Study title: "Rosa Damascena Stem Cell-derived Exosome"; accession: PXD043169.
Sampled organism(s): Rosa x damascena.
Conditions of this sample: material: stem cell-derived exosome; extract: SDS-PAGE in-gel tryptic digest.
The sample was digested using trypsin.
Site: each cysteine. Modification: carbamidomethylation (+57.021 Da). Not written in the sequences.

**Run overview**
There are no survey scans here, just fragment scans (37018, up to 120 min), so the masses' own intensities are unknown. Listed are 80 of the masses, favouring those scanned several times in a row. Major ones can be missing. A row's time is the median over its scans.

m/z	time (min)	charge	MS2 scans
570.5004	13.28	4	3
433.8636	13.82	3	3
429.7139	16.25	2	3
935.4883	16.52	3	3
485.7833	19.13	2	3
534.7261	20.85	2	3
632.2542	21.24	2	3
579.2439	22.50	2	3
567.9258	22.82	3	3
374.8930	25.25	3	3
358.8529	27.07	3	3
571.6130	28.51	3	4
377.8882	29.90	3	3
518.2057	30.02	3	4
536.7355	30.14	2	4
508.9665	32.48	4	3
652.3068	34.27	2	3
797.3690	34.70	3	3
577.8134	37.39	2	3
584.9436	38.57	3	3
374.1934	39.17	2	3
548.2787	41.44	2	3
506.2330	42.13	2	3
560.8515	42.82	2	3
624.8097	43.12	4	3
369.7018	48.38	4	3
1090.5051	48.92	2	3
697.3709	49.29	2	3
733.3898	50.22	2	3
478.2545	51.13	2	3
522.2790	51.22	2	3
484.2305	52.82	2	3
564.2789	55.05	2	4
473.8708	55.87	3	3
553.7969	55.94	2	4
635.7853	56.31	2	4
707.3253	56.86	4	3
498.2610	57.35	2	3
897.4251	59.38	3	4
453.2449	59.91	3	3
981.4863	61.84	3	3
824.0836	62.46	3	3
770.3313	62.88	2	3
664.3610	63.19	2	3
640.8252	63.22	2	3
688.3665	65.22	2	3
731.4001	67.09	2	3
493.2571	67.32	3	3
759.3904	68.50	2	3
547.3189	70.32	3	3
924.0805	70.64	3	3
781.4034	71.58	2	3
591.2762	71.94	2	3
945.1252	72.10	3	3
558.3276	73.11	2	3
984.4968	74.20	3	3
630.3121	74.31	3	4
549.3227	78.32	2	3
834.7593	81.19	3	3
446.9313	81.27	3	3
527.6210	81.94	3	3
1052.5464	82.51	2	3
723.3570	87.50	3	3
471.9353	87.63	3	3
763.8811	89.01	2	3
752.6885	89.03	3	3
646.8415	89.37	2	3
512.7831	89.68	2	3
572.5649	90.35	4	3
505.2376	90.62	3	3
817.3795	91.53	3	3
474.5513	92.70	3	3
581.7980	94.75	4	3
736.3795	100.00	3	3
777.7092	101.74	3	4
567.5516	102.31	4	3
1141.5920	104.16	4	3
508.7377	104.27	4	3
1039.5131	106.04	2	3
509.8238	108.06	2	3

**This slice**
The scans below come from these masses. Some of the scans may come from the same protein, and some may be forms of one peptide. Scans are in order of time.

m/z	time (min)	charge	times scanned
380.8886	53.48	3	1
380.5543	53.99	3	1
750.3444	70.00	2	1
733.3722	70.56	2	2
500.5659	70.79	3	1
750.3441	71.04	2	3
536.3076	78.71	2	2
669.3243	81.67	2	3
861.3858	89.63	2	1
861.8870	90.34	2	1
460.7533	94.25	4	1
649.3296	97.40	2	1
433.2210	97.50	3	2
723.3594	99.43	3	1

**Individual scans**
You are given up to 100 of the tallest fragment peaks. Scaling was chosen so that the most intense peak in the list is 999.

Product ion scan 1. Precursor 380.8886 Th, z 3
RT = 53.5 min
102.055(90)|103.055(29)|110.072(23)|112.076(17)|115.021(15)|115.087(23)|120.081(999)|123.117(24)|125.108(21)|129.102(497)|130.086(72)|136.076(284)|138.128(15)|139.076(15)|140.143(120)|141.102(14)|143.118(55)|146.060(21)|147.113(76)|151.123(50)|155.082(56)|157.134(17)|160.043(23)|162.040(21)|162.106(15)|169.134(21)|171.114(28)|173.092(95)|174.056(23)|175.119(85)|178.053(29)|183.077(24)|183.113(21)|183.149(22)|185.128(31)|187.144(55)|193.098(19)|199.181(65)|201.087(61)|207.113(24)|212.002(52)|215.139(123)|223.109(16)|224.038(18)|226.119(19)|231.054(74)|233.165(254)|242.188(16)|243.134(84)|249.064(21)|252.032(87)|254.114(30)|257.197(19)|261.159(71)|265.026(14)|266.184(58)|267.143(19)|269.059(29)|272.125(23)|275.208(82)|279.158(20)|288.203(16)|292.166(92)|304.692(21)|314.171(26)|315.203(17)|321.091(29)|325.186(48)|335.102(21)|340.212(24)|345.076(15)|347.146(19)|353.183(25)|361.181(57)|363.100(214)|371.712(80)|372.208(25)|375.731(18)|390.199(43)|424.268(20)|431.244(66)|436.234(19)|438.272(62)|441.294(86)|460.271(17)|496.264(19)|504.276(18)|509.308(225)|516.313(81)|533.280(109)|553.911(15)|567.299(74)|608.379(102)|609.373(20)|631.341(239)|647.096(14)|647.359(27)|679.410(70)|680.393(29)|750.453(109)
Fragment annotation: 102.055 [E immonium], 120.081 [F immonium], 129.102 [y(1)-H2O+], 130.086 [y(1)-NH3+], 136.076 [Y immonium], 143.118 [internal-AV-CO], 147.113 [y(1)+], 171.114 [internal-AV], 173.092 [internal-EA-CO], 183.077 [internal-EA-H2O], 201.087 [internal-EA], 215.139 [internal-LE-CO], 233.165 [a(2)+], 243.134 [internal-LE], 254.114 [internal-EAA-H2O], 257.197 [y(2)-H2O+], 261.159 [b(2)+], 272.125 [internal-EAA], 275.208 [y(2)+], 292.166 [internal-YK], 304.692 [y(5)++], 314.171 [internal-LEA], 340.212 [y(6)++], 375.731 [y(7)++], 390.199 [b(3)+], 431.244 [y(8)-H2O++], 438.272 [y(3)+], 509.308 [y(4)+], 608.379 [y(5)+], 631.341 [b(6)+], 679.410 [y(6)+], 750.453 [y(7)+]
Putative peptide: FLEAAVAYKK as its M+1 isotope
Certainty: 99%
From: Xylose isomerase (RchiOBHm_Chr4g0403601, A0A2P6QTL4, Rosa chinensis)

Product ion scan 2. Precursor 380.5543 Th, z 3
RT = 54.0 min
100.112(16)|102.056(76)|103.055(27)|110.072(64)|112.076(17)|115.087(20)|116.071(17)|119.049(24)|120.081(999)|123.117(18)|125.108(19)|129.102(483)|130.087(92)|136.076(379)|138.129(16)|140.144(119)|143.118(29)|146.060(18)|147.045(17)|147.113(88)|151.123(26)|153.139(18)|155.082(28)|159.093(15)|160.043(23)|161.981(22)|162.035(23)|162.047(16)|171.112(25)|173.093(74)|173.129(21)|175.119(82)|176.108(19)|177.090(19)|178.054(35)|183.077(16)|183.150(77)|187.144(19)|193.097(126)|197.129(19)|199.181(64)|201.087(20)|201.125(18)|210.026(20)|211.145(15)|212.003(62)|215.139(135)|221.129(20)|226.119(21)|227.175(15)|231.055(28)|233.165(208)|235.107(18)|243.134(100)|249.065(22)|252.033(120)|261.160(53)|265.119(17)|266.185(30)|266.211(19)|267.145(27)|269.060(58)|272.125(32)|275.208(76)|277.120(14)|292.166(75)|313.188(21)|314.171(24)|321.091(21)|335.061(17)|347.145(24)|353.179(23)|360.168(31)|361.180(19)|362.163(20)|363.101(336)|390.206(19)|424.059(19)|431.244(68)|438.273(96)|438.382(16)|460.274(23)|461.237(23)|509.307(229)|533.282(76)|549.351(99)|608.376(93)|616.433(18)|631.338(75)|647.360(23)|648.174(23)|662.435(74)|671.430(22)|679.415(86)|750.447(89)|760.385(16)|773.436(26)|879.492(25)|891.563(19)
Fragment annotation: 102.056 [E immonium], 120.081 [F immonium], 129.102 [y(1)-H2O+], 130.087 [y(1)-NH3+], 136.076 [Y immonium], 143.118 [internal-AV-CO], 147.113 [y(1)+], 171.112 [internal-AV], 173.093 [internal-EA-CO], 183.077 [internal-EA-H2O], 201.087 [internal-EA], 215.139 [internal-LE-CO], 233.165 [a(2)+], 235.107 [internal-AY], 243.134 [internal-LE], 261.160 [b(2)+], 272.125 [internal-EAA], 275.208 [y(2)+], 292.166 [internal-YK], 313.188 [internal-AAVA], 314.171 [internal-LEA], 390.206 [b(3)+], 431.244 [y(8)-H2O++], 438.273 [y(3)+], 461.237 [b(4)+], 509.307 [y(4)+], 608.376 [y(5)+], 631.338 [b(6)+], 679.415 [y(6)+], 750.447 [y(7)+], 879.492 [y(8)+]
Putative peptide: FLEAAVAYKK
Certainty: 99%
From: Xylose isomerase (RchiOBHm_Chr4g0403601, A0A2P6QTL4, Rosa chinensis)

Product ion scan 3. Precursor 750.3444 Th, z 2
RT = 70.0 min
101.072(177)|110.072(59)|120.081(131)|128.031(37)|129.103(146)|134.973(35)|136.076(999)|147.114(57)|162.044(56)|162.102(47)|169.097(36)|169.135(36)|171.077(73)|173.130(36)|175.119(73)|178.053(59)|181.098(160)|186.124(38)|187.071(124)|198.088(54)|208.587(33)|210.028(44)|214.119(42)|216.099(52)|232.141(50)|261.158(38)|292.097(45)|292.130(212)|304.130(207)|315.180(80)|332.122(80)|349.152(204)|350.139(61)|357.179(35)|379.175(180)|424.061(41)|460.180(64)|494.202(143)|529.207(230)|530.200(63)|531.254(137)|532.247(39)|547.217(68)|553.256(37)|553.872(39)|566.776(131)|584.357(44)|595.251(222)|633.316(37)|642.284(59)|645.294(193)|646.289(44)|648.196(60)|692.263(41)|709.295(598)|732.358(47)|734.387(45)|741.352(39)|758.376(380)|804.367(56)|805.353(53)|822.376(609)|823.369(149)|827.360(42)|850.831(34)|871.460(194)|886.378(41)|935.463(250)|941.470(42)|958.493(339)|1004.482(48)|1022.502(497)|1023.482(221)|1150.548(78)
Fragment annotation: 101.072 [Q immonium], 136.076 [Y immonium], 175.119 [y(1)+], 187.071 [b(2)+], 198.088 [internal-QS-H2O], 216.099 [internal-QS], 232.141 [y(2)+], 292.130 [internal-YQ], 315.180 [y(3)-CH4SO+], 332.122 [b(3)-H2O+], 349.152 [internal-GYQ], 350.139 [b(3)+], 379.175 [y(3)+], 460.180 [b(4)-H2O+], 494.202 [y(4)+], 531.254 [y(5)-CH4SO+], 547.217 [b(5)-H2O+], 566.776 [y(10)-H2O++], 595.251 [y(5)+], 645.294 [y(6)-CH4SO+], 692.263 [y(6)-NH3+], 709.295 [y(6)+], 758.376 [y(7)-CH4SO+], 804.367 [y(7)-H2O+], 805.353 [y(7)-NH3+], 822.376 [y(7)+], 871.460 [y(8)-CH4SO+], 935.463 [y(8)+], 958.493 [y(9)-CH4SO+], 1004.482 [y(9)-H2O+], 1022.502 [y(9)+], 1150.548 [y(10)+]
Putative peptide: EGYQSLLNTDM(+15.99)GR
Certainty: 99%
From: Xylose isomerase (RchiOBHm_Chr4g0403601, A0A2P6QTL4, Rosa chinensis)

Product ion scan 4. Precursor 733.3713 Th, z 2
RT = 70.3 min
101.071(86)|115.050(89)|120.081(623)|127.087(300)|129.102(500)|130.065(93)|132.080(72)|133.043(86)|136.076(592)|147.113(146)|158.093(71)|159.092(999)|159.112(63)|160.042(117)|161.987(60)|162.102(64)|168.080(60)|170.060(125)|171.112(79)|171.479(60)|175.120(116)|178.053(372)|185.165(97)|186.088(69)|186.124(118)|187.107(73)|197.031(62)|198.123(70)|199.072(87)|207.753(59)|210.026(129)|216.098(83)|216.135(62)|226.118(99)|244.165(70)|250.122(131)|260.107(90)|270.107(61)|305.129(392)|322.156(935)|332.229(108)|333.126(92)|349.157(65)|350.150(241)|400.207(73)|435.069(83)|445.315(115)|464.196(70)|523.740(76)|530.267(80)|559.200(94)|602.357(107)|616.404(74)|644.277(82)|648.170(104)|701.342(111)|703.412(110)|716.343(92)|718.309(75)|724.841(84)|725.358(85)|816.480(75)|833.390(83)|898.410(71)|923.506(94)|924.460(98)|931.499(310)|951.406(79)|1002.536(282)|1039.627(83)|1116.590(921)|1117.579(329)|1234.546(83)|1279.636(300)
Fragment annotation: 129.102 [y(1)-H2O+], 136.076 [Y immonium], 147.113 [y(1)+], 158.093 [internal-NA-CO], 159.092 [W immonium], 171.112 [internal-LG], 186.088 [internal-NA], 186.124 [internal-GK], 322.156 [a(2)+], 332.229 [y(3)+], 350.150 [b(2)+], 445.315 [y(4)+], 464.196 [b(3)+], 816.480 [y(7)+], 931.499 [y(8)+], 1002.536 [y(9)+], 1116.590 [y(10)+], 1279.636 [y(11)+]
Putative peptide: WYNADEEILGKK
Certainty: 99%
From: Xylose isomerase (RchiOBHm_Chr4g0403601, A0A2P6QTL4, Rosa chinensis)

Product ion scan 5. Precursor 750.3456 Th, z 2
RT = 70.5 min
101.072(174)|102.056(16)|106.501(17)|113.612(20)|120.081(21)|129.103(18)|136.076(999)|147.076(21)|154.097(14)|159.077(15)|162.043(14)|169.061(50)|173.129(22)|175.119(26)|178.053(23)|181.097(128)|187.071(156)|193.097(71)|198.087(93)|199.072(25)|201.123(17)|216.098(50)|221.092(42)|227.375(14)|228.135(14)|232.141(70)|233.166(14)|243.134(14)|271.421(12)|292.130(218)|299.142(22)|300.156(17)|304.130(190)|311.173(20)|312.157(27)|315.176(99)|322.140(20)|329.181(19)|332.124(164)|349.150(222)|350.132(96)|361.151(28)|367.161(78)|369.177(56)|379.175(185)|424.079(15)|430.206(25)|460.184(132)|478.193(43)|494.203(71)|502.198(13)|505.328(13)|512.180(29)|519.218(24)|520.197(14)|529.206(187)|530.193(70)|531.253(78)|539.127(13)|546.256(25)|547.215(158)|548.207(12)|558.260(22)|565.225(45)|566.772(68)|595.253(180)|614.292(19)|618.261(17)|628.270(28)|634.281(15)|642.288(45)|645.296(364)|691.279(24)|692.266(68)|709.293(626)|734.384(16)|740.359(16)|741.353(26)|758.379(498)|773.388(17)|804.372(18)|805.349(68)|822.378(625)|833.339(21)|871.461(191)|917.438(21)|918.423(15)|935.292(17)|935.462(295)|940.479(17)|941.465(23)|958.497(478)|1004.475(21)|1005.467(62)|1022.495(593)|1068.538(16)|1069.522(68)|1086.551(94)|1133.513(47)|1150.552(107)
The same precursor as scan 3. Shared peaks include scan 3's y(3)+, y(4)+, y(5)+, y(6)+, y(7)+, y(8)+, y(9)+ and y(10)+.
Fragment annotation: 101.072 [Q immonium], 102.056 [a(1)+], 136.076 [Y immonium], 159.077 [a(2)+], 169.061 [b(2)-H2O+], 173.129 [internal-SL-CO], 175.119 [y(1)+], 187.071 [b(2)+], 193.097 [internal-GY-CO], 198.087 [internal-QS-H2O], 201.123 [internal-SL], 216.098 [internal-QS], 221.092 [internal-GY], 228.135 [internal-LN], 232.141 [y(2)+], 292.130 [internal-YQ], 311.173 [internal-QSL-H2O], 315.176 [y(3)-CH4SO+], 322.140 [a(3)+], 329.181 [internal-QSL], 332.124 [b(3)-H2O+], 349.150 [internal-GYQ], 350.132 [b(3)+], 379.175 [y(3)+], 430.206 [y(4)-CH4SO+], 460.184 [b(4)-H2O+], 478.193 [b(4)+], 494.203 [y(4)+], 531.253 [y(5)-CH4SO+], 547.215 [b(5)-H2O+], 565.225 [b(5)+], 566.772 [y(10)-H2O++], 595.253 [y(5)+], 645.296 [y(6)-CH4SO+], 691.279 [y(6)-H2O+], 692.266 [y(6)-NH3+], 709.293 [y(6)+], 758.379 [y(7)-CH4SO+], 773.388 [b(7)-H2O+], 804.372 [y(7)-H2O+], 805.349 [y(7)-NH3+], 822.378 [y(7)+], 871.461 [y(8)-CH4SO+], 935.462 [y(8)+], 958.497 [y(9)-CH4SO+], 1004.475 [y(9)-H2O+], 1005.467 [y(9)-NH3+], 1022.495 [y(9)+], 1086.551 [y(10)-CH4SO+], 1150.552 [y(10)+]
Putative peptide: EGYQSLLNTDM(+15.99)GR
Certainty: 99%
From: Xylose isomerase (RchiOBHm_Chr4g0403601, A0A2P6QTL4, Rosa chinensis)

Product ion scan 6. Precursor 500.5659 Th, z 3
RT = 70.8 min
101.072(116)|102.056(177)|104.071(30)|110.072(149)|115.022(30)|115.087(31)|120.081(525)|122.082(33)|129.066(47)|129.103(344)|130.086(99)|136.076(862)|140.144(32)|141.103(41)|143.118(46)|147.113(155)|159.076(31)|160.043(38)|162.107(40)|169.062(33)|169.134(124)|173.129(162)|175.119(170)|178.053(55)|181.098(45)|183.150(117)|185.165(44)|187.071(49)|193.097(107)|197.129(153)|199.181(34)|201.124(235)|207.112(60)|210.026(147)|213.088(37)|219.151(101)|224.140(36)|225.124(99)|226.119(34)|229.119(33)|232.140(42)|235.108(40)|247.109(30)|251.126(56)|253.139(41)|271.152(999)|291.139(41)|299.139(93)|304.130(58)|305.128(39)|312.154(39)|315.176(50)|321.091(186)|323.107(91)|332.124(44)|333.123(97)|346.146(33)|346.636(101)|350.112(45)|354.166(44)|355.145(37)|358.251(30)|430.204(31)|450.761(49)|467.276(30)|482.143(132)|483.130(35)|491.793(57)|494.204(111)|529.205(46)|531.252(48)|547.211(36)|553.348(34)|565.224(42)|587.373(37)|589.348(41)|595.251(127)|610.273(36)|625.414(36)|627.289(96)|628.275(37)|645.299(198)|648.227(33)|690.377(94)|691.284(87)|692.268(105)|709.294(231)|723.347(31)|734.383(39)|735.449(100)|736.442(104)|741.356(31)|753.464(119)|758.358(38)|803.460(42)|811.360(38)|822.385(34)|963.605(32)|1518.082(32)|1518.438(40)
The same neutral mass as scan 5, in a different charge state and at about the same time. The peaks in common include that scan's b(2)+, b(5)+, y(1)+, y(2)+, y(4)+, y(5)+, y(6)+ and y(7)+.
Fragment annotation: 101.072 [Q immonium], 102.056 [a(1)+], 136.076 [Y immonium], 159.076 [a(2)+], 169.062 [b(2)-H2O+], 175.119 [y(1)+], 187.071 [b(2)+], 232.140 [y(2)+], 315.176 [y(3)-CH4SO+], 332.124 [b(3)-H2O+], 346.146 [y(6)-H2O++], 346.636 [y(6)-NH3++], 430.204 [y(4)-CH4SO+], 494.204 [y(4)+], 531.252 [y(5)-CH4SO+], 547.211 [b(5)-H2O+], 565.224 [b(5)+], 595.251 [y(5)+], 645.299 [y(6)-CH4SO+], 691.284 [y(6)-H2O+], 692.268 [y(6)-NH3+], 709.294 [y(6)+], 822.385 [y(7)+]
Putative peptide: EGYQSLLNTDM(+15.99)GR
Certainty: 99%
From: Xylose isomerase (RchiOBHm_Chr4g0403601, A0A2P6QTL4, Rosa chinensis)

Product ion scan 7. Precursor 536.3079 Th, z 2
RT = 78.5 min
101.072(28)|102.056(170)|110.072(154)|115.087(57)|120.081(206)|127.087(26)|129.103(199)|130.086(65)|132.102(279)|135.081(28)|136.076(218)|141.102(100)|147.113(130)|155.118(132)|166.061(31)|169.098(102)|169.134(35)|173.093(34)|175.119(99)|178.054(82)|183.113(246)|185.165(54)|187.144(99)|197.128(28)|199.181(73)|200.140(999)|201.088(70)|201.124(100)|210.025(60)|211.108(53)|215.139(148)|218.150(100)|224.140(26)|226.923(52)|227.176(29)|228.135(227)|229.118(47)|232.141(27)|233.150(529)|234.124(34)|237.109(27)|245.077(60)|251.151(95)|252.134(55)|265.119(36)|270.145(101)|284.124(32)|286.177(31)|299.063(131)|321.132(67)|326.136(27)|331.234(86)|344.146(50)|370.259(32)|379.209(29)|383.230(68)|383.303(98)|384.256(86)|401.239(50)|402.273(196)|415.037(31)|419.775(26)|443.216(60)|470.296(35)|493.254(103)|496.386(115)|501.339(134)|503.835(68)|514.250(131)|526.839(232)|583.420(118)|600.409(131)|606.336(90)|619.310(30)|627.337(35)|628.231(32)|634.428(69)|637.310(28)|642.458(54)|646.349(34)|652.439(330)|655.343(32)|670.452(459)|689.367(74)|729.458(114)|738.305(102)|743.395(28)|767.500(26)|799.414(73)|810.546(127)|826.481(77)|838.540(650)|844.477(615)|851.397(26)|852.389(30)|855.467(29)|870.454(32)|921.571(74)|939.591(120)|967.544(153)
Fragment annotation: 102.056 [E immonium], 129.103 [y(1)-H2O+], 130.086 [y(1)-NH3+], 147.113 [y(1)+], 200.140 [a(2)+], 201.124 [y(2)-NH3+], 211.108 [b(2)-NH3+], 218.150 [y(2)+], 228.135 [b(2)+], 326.136 [b(3)-NH3+], 331.234 [y(3)+], 344.146 [internal-DEV], 402.273 [y(4)+], 443.216 [internal-DEVV], 501.339 [y(5)+], 600.409 [y(6)+], 729.458 [y(7)+], 844.477 [y(8)+]
Putative peptide: NLDEVVALAK
Certainty: 99%
From: Xylose isomerase (RchiOBHm_Chr4g0403601, A0A2P6QTL4, Rosa chinensis)

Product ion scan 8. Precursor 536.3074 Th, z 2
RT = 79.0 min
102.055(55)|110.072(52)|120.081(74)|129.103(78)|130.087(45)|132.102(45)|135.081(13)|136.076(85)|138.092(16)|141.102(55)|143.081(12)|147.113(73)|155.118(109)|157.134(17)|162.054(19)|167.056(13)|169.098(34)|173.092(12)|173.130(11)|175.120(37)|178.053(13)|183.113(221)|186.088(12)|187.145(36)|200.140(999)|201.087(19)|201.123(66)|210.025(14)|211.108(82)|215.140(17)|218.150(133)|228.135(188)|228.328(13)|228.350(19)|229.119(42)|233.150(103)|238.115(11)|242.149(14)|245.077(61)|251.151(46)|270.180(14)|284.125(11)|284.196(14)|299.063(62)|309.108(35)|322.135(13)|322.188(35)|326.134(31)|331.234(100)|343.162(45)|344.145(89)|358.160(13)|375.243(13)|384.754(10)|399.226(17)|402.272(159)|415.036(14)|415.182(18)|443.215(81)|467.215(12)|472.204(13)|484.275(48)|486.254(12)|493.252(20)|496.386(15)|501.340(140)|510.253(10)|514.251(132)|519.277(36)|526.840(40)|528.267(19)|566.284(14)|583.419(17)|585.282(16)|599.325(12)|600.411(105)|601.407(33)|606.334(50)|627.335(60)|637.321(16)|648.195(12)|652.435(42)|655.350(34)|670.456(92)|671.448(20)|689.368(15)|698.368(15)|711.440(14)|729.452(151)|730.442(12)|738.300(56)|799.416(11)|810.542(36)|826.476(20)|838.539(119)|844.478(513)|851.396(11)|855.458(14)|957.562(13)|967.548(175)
Same precursor as scan 7. The peaks in common include that scan's y(1)+, y(2)+, y(3)+, y(4)+, y(5)+, y(6)+, y(7)+ and y(8)+.
Fragment annotation: 102.055 [E immonium], 129.103 [y(1)-H2O+], 130.087 [y(1)-NH3+], 147.113 [y(1)+], 200.140 [a(2)+], 201.123 [y(2)-NH3+], 211.108 [b(2)-NH3+], 218.150 [y(2)+], 228.135 [b(2)+], 229.119 [internal-LD], 245.077 [internal-DE], 270.180 [internal-VVA], 284.196 [internal-VAL], 326.134 [b(3)-NH3+], 331.234 [y(3)+], 343.162 [b(3)+], 344.145 [internal-DEV], 358.160 [internal-LDE], 399.226 [internal-EVVA], 402.272 [y(4)+], 443.215 [internal-DEVV], 472.204 [b(4)+], 501.340 [y(5)+], 600.411 [y(6)+], 711.440 [y(7)-H2O+], 729.452 [y(7)+], 826.476 [y(8)-H2O+], 844.478 [y(8)+], 957.562 [y(9)+]
Putative peptide: NLDEVVALAK
Certainty: 99%
From: Xylose isomerase (RchiOBHm_Chr4g0403601, A0A2P6QTL4, Rosa chinensis)

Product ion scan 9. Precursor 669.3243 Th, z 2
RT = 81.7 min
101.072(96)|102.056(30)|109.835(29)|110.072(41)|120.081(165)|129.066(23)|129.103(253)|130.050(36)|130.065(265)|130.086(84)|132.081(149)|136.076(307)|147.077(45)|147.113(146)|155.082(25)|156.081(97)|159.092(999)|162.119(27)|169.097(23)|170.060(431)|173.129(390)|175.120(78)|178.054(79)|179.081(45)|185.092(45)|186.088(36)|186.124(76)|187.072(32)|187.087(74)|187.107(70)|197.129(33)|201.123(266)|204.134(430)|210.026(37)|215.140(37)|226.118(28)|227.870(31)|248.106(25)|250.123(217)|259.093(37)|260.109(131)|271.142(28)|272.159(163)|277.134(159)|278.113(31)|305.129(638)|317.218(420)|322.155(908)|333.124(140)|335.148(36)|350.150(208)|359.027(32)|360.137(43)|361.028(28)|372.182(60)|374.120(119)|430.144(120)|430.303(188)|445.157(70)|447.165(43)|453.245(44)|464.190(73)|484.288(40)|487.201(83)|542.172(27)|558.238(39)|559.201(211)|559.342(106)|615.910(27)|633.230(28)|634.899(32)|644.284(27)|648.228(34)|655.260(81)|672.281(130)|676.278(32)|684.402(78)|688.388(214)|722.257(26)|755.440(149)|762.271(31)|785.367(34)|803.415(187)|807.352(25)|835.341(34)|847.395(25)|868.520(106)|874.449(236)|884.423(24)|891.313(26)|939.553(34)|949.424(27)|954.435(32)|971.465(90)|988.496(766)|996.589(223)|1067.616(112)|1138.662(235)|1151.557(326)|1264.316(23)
Compared with scan 4, this peptide measures about 128.09 Da lighter. The peaks in common include scan 4's b(2)+, b(3)+ and y(1)+. Shifted by that mass: scan 4's y(3)+ to 204.134 (y(2)+ here), y(4)+ to 317.218 (y(3)+ here), y(7)+ to 688.388 (y(6)+ here), y(8)+ to 803.415 (y(7)+ here), y(9)+ to 874.449 (y(8)+ here).
Fragment annotation: 102.056 [E immonium], 129.103 [y(1)-H2O+], 130.086 [y(1)-NH3+], 136.076 [Y immonium], 147.113 [y(1)+], 159.092 [W immonium], 186.088 [internal-NA], 186.124 [y(2)-H2O+], 187.072 [internal-AD], 187.107 [y(2)-NH3+], 204.134 [y(2)+], 259.093 [internal-EE], 278.113 [internal-YN], 317.218 [y(3)+], 322.155 [a(2)+], 350.150 [b(2)+], 374.120 [internal-DEE], 430.303 [y(4)+], 445.157 [internal-ADEE], 447.165 [b(3)-NH3+], 464.190 [b(3)+], 487.201 [internal-DEEI], 559.342 [y(5)+], 633.230 [b(5)-NH3+], 688.388 [y(6)+], 762.271 [b(6)-NH3+], 803.415 [y(7)+], 874.449 [y(8)+], 891.313 [b(7)-NH3+], 971.465 [y(9)-NH3+], 988.496 [y(9)+], 1151.557 [y(10)+]
Putative peptide: WYNADEEILGK
Certainty: 99%
From: Xylose isomerase (RchiOBHm_Chr4g0403601, A0A2P6QTL4, Rosa chinensis)

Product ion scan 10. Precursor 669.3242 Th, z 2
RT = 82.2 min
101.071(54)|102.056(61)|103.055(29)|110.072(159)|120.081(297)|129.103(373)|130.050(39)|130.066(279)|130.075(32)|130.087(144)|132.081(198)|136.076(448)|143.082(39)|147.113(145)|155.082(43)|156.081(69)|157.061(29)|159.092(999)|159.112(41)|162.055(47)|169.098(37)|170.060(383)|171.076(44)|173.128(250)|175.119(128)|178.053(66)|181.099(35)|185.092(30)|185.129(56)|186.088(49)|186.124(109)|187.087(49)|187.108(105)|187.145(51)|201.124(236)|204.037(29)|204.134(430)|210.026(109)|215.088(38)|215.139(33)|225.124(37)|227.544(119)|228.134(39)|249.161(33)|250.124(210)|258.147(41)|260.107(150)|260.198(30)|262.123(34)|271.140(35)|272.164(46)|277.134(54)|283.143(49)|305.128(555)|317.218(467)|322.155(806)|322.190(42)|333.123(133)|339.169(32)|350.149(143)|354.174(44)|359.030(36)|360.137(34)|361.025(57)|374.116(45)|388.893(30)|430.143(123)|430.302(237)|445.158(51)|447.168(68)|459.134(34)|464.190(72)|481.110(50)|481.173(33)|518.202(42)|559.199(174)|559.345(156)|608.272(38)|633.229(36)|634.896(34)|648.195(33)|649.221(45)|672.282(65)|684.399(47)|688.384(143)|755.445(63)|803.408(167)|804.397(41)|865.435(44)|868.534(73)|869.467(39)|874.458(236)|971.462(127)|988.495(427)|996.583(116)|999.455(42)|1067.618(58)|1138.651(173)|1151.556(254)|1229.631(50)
Same precursor as scan 9. Shared peaks include that scan's y(3)+, y(4)+, y(5)+, y(6)+, y(7)+, y(8)+, y(9)+ and y(10)+.
Fragment annotation: 102.056 [E immonium], 129.103 [y(1)-H2O+], 130.087 [y(1)-NH3+], 136.076 [Y immonium], 147.113 [y(1)+], 159.092 [W immonium], 186.088 [internal-NA], 186.124 [y(2)-H2O+], 187.108 [y(2)-NH3+], 204.134 [y(2)+], 317.218 [y(3)+], 322.155 [a(2)+], 350.149 [b(2)+], 374.116 [internal-DEE], 430.302 [y(4)+], 445.158 [internal-ADEE], 447.168 [b(3)-NH3+], 464.190 [b(3)+], 518.202 [b(4)-NH3+], 559.345 [y(5)+], 633.229 [b(5)-NH3+], 688.384 [y(6)+], 803.408 [y(7)+], 874.458 [y(8)+], 971.462 [y(9)-NH3+], 988.495 [y(9)+], 1151.556 [y(10)+]
Putative peptide: WYNADEEILGK
Certainty: 99%
From: Xylose isomerase (RchiOBHm_Chr4g0403601, A0A2P6QTL4, Rosa chinensis)

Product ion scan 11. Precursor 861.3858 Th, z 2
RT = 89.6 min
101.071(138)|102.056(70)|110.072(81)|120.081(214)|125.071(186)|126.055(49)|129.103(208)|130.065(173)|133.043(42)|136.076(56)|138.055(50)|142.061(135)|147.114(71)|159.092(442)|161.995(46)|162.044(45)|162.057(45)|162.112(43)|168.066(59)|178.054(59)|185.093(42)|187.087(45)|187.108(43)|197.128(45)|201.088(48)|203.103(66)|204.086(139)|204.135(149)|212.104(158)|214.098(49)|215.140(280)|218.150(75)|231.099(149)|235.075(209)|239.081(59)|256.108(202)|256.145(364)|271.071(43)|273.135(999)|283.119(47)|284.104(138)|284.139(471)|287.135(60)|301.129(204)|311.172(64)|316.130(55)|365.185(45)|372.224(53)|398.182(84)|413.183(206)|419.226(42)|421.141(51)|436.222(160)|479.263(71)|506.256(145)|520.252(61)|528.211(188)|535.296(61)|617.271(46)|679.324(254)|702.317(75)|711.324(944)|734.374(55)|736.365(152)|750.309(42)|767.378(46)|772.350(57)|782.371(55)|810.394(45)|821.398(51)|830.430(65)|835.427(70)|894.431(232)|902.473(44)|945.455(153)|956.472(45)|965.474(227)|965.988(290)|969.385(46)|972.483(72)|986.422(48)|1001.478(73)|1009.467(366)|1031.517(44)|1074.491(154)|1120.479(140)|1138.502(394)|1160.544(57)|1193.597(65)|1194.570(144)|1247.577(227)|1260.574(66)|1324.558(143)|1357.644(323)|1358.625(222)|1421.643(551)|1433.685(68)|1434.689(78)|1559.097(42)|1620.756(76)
Fragment annotation: 102.056 [E immonium], 129.103 [y(1)-H2O+], 147.114 [y(1)+], 159.092 [W immonium], 218.150 [y(2)+], 273.135 [a(2)+], 283.119 [b(2)-H2O+], 284.104 [b(2)-NH3+], 301.129 [b(2)+], 365.185 [y(3)+], 372.224 [y(4)-CH4SO+], 398.182 [b(3)+], 413.183 [internal-PWE], 436.222 [y(4)+], 528.211 [internal-PWED], 535.296 [y(5)+], 679.324 [y(13)-CH4SO++], 702.317 [y(13)-H2O++], 711.324 [y(13)++], 736.365 [y(7)+], 830.430 [y(9)-CH4SO+], 894.431 [y(9)+], 969.385 [b(8)-NH3+], 1009.467 [y(10)+], 1120.479 [y(11)-H2O+], 1138.502 [y(11)+], 1357.644 [y(13)-CH4SO+], 1421.643 [y(13)+]
Putative peptide: NWPWEDGTNSVAM(+15.99)AK
Certainty: 99%
From: Xylose isomerase (RchiOBHm_Chr4g0403601, A0A2P6QTL4, Rosa chinensis)

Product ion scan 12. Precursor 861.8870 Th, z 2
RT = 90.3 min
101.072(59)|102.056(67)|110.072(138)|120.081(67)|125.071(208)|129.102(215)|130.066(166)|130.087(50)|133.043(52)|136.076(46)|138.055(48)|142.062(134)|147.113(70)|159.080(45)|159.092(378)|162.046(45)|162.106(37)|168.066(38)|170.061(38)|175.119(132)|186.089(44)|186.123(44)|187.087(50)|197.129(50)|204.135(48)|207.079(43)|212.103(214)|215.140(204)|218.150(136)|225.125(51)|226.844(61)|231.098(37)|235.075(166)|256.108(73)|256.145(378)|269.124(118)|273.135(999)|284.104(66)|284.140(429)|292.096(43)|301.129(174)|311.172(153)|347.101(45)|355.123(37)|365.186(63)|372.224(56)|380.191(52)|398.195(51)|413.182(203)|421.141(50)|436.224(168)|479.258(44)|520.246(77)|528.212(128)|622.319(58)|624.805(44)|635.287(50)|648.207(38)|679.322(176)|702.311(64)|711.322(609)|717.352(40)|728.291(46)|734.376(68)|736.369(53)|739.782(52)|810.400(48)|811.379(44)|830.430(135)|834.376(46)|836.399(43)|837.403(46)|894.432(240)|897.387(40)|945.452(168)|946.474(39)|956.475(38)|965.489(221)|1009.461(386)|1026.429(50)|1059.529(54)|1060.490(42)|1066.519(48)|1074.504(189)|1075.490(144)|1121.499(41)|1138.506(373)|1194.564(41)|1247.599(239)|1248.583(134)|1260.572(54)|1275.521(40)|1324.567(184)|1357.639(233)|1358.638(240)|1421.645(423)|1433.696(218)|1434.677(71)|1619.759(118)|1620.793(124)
Fragment annotation: 102.056 [E immonium], 129.102 [y(1)-H2O+], 130.087 [y(1)-NH3+], 147.113 [y(1)+], 159.092 [W immonium], 218.150 [y(2)+], 273.135 [a(2)+], 284.104 [b(2)-NH3+], 301.129 [b(2)+], 365.186 [y(3)+], 372.224 [y(4)-CH4SO+], 413.182 [internal-PWE], 436.224 [y(4)+], 528.212 [internal-PWED], 622.319 [y(6)+], 679.322 [y(13)-CH4SO++], 702.311 [y(13)-H2O++], 711.322 [y(13)++], 736.369 [y(7)+], 837.403 [y(8)+], 894.432 [y(9)+], 1009.461 [y(10)+], 1074.504 [y(11)-CH4SO+], 1138.506 [y(11)+], 1324.567 [y(12)+], 1357.639 [y(13)-CH4SO+], 1358.638 [y(13)-CH4SO+ 13C], 1421.645 [y(13)+]
Putative peptide: NWPWEDGTNSVAM(+15.99)AK as its M+1 isotope
Certainty: 99%
From: Xylose isomerase (RchiOBHm_Chr4g0403601, A0A2P6QTL4, Rosa chinensis)

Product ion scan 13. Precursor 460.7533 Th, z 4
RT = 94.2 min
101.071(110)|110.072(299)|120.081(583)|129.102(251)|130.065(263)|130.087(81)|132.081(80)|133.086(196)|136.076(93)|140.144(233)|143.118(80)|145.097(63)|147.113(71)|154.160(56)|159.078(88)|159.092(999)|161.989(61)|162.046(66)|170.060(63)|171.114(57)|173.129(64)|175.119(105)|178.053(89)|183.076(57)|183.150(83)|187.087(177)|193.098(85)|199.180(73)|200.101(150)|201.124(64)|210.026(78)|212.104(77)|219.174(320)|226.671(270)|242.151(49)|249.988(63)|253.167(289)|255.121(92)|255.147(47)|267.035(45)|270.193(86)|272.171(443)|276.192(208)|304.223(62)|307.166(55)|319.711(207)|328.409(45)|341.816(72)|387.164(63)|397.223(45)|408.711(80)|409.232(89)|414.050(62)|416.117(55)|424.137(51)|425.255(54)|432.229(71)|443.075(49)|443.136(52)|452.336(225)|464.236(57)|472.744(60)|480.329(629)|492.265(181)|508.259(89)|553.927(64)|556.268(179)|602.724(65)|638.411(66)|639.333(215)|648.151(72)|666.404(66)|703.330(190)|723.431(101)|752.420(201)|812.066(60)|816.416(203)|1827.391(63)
Fragment annotation: 101.071 [Q immonium], 110.072 [H immonium], 120.081 [F immonium], 159.078 [internal-GT], 159.092 [W immonium], 175.119 [y(1)+], 200.101 [internal-AQ], 242.151 [internal-QL], 253.167 [b(2)-NH3+], 255.147 [y(2)-NH3+], 270.193 [b(2)+], 272.171 [y(2)+], 397.223 [internal-PLW], 408.711 [y(6)++], 409.232 [y(3)+], 432.229 [y(14)++++], 452.336 [a(4)+], 464.236 [y(7)-NH3++], 472.744 [y(7)++], 480.329 [b(4)+], 492.265 [y(4)-CH4SO+], 508.259 [y(8)++], 556.268 [y(4)+], 638.411 [a(5)+], 639.333 [y(5)-CH4SO+], 666.404 [b(5)+], 703.330 [y(5)+], 723.431 [b(6)+], 752.420 [y(6)-CH4SO+], 816.416 [y(6)+]
Putative peptide: IRPLWGTAQLFM(+15.99)HPR as its M+1 isotope
Certainty: 99%
From: Xylose isomerase (RchiOBHm_Chr4g0403601, A0A2P6QTL4, Rosa chinensis)

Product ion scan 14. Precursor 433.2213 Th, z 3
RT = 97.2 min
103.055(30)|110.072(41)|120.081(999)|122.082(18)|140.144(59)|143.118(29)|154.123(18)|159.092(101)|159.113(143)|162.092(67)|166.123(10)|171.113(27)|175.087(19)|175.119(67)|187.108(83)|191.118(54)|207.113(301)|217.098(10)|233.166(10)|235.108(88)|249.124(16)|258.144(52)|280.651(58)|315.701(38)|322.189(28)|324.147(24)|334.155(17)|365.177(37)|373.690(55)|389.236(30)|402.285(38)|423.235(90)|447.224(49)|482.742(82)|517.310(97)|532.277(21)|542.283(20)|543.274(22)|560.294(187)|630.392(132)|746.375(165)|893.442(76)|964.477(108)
Fragment annotation: 110.072 [H immonium], 120.081 [F immonium], 143.118 [internal-VA-CO], 159.092 [W immonium], 159.113 [internal-SV-CO], 171.113 [internal-VA], 175.119 [y(1)+], 187.108 [internal-SV], 207.113 [a(2)+], 217.098 [b(2)-H2O+], 235.108 [b(2)+], 249.124 [internal-TF], 258.144 [internal-SVA], 280.651 [y(4)++], 322.189 [y(2)+], 324.147 [internal-WH], 334.155 [internal-FW], 365.177 [y(5)-NH3++], 373.690 [y(5)++], 423.235 [y(3)+], 447.224 [y(6)++], 482.742 [y(7)++], 532.277 [y(8)++], 542.283 [y(4)-H2O+], 560.294 [y(4)+], 746.375 [y(5)+], 893.442 [y(6)+], 964.477 [y(7)+]
Putative peptide: FSVAFWHTFR
Certainty: 99%
From: Xylose isomerase (RchiOBHm_Chr4g0403601, A0A2P6QTL4, Rosa chinensis)

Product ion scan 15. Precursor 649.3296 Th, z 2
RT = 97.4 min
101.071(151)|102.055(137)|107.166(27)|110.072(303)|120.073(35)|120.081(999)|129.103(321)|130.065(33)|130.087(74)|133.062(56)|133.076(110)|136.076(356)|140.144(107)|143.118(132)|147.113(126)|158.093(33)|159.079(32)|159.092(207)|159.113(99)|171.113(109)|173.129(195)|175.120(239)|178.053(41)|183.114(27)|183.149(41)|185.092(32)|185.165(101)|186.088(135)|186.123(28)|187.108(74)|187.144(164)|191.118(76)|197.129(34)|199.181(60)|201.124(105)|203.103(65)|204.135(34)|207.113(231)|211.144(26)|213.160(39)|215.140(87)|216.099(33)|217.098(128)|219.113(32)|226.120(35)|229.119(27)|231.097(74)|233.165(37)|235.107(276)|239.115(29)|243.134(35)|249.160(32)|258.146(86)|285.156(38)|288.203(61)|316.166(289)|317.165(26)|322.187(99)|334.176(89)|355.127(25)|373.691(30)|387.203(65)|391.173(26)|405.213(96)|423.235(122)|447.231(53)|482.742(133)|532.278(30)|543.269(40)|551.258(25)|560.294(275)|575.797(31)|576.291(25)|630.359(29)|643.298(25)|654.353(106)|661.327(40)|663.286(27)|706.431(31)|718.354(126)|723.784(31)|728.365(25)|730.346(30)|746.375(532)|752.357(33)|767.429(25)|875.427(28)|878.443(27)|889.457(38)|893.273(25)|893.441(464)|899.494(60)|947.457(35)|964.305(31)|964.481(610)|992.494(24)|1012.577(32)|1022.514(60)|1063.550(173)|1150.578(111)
The same neutral mass as scan 14, in a different charge state and at about the same time. Recurring here: that scan's y(3)+, y(4)+, y(5)+, y(5)++, y(6)+, y(7)+, y(7)++ and y(8)++.
Fragment annotation: 110.072 [H immonium], 120.081 [F immonium], 143.118 [internal-VA-CO], 158.093 [y(1)-NH3+], 159.092 [W immonium], 159.113 [internal-SV-CO], 171.113 [internal-VA], 175.120 [y(1)+], 187.108 [internal-SV], 191.118 [internal-AF-CO], 207.113 [a(2)+], 217.098 [b(2)-H2O+], 219.113 [internal-AF], 235.107 [b(2)+], 239.115 [internal-HT], 258.146 [internal-SVA], 316.166 [b(3)-H2O+], 322.187 [y(2)+], 334.176 [b(3)+], 373.691 [y(5)++], 387.203 [b(4)-H2O+], 405.213 [b(4)+], 423.235 [y(3)+], 482.742 [y(7)++], 532.278 [y(8)++], 543.269 [y(4)-NH3+], 560.294 [y(4)+], 575.797 [y(9)++], 728.365 [y(5)-H2O+], 746.375 [y(5)+], 875.427 [b(7)+], 893.441 [y(6)+], 947.457 [y(7)-NH3+], 964.481 [y(7)+], 1063.550 [y(8)+], 1150.578 [y(9)+]
Putative peptide: FSVAFWHTFR
Certainty: 99%
From: Xylose isomerase (RchiOBHm_Chr4g0403601, A0A2P6QTL4, Rosa chinensis)

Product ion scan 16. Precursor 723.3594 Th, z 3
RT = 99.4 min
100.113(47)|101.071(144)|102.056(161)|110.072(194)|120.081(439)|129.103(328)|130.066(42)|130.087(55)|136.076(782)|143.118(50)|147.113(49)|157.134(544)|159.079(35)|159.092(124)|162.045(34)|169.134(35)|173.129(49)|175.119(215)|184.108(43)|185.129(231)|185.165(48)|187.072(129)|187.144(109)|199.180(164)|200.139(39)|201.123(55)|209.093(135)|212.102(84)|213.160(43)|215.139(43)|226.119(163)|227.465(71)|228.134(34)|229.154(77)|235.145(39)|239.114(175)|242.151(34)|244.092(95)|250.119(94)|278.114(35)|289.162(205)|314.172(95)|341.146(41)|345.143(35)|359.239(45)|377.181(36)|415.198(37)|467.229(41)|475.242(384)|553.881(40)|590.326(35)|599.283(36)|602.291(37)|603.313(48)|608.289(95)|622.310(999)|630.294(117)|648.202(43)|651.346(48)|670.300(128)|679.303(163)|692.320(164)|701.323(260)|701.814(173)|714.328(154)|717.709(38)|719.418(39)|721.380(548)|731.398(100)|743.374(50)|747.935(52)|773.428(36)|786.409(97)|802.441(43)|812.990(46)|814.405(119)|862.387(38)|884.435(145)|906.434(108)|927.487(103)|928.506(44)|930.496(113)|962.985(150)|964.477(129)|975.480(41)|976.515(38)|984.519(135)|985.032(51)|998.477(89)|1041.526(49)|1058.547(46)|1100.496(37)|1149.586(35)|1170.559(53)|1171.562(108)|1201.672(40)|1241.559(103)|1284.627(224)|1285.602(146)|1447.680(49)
Fragment annotation: 102.056 [E immonium], 110.072 [H immonium], 120.081 [F immonium], 136.076 [Y immonium], 157.134 [a(2)+], 159.092 [W immonium], 173.129 [internal-VT-CO], 175.119 [y(1)+], 185.129 [b(2)+], 187.072 [internal-GE], 201.123 [internal-VT], 228.134 [internal-LGG], 239.114 [internal-TH], 244.092 [internal-EN], 250.119 [internal-NY-CO], 278.114 [internal-NY], 289.162 [y(3)+], 314.172 [b(3)+], 377.181 [internal-NYV], 475.242 [y(4)+], 622.310 [y(5)+], 651.346 [b(6)+], 721.380 [y(6)+], 786.409 [a(7)+], 814.405 [b(7)+], 884.435 [y(7)+], 927.487 [b(8)+], 984.519 [b(9)+], 998.477 [y(8)+], 1041.526 [b(10)+], 1170.559 [b(11)+], 1241.559 [y(11)+], 1284.627 [b(12)+], 1447.680 [b(13)+]
Putative peptide: AIEVTHYLGGENYVFWGGR
Certainty: 99%
From: Xylose isomerase (RchiOBHm_Chr4g0403601, A0A2P6QTL4, Rosa chinensis)

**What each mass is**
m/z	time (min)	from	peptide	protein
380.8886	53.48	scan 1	FLEAAVAYKK as its M+1 isotope	Xylose isomerase (A0A2P6QTL4)
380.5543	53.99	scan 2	FLEAAVAYKK	Xylose isomerase (A0A2P6QTL4)
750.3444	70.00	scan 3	EGYQSLLNTDM(+15.99)GR	Xylose isomerase (A0A2P6QTL4)
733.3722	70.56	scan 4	WYNADEEILGKK	Xylose isomerase (A0A2P6QTL4)
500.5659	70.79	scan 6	EGYQSLLNTDM(+15.99)GR	Xylose isomerase (A0A2P6QTL4)
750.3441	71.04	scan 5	EGYQSLLNTDM(+15.99)GR	Xylose isomerase (A0A2P6QTL4)
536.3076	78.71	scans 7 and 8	NLDEVVALAK	Xylose isomerase (A0A2P6QTL4)
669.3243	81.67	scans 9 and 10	WYNADEEILGK	Xylose isomerase (A0A2P6QTL4)
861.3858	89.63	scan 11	NWPWEDGTNSVAM(+15.99)AK	Xylose isomerase (A0A2P6QTL4)
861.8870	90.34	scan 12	NWPWEDGTNSVAM(+15.99)AK as its M+1 isotope	Xylose isomerase (A0A2P6QTL4)
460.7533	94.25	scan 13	IRPLWGTAQLFM(+15.99)HPR as its M+1 isotope	Xylose isomerase (A0A2P6QTL4)
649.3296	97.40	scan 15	FSVAFWHTFR	Xylose isomerase (A0A2P6QTL4)
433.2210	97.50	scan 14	FSVAFWHTFR	Xylose isomerase (A0A2P6QTL4)
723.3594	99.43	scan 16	AIEVTHYLGGENYVFWGGR	Xylose isomerase (A0A2P6QTL4)

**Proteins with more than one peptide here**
- Scans 1, 2, 3, 4, 5, 6, 7, 8, 9, 10, 11, 12, 13, 14, 15 and 16: 9 peptides of Xylose isomerase (RchiOBHm_Chr4g0403601, A0A2P6QTL4, Rosa chinensis). These scans cover residues 70-81, 88-97, 110-124, 162-171, 178-192, 216-247 and 255-264 of its 479 residues.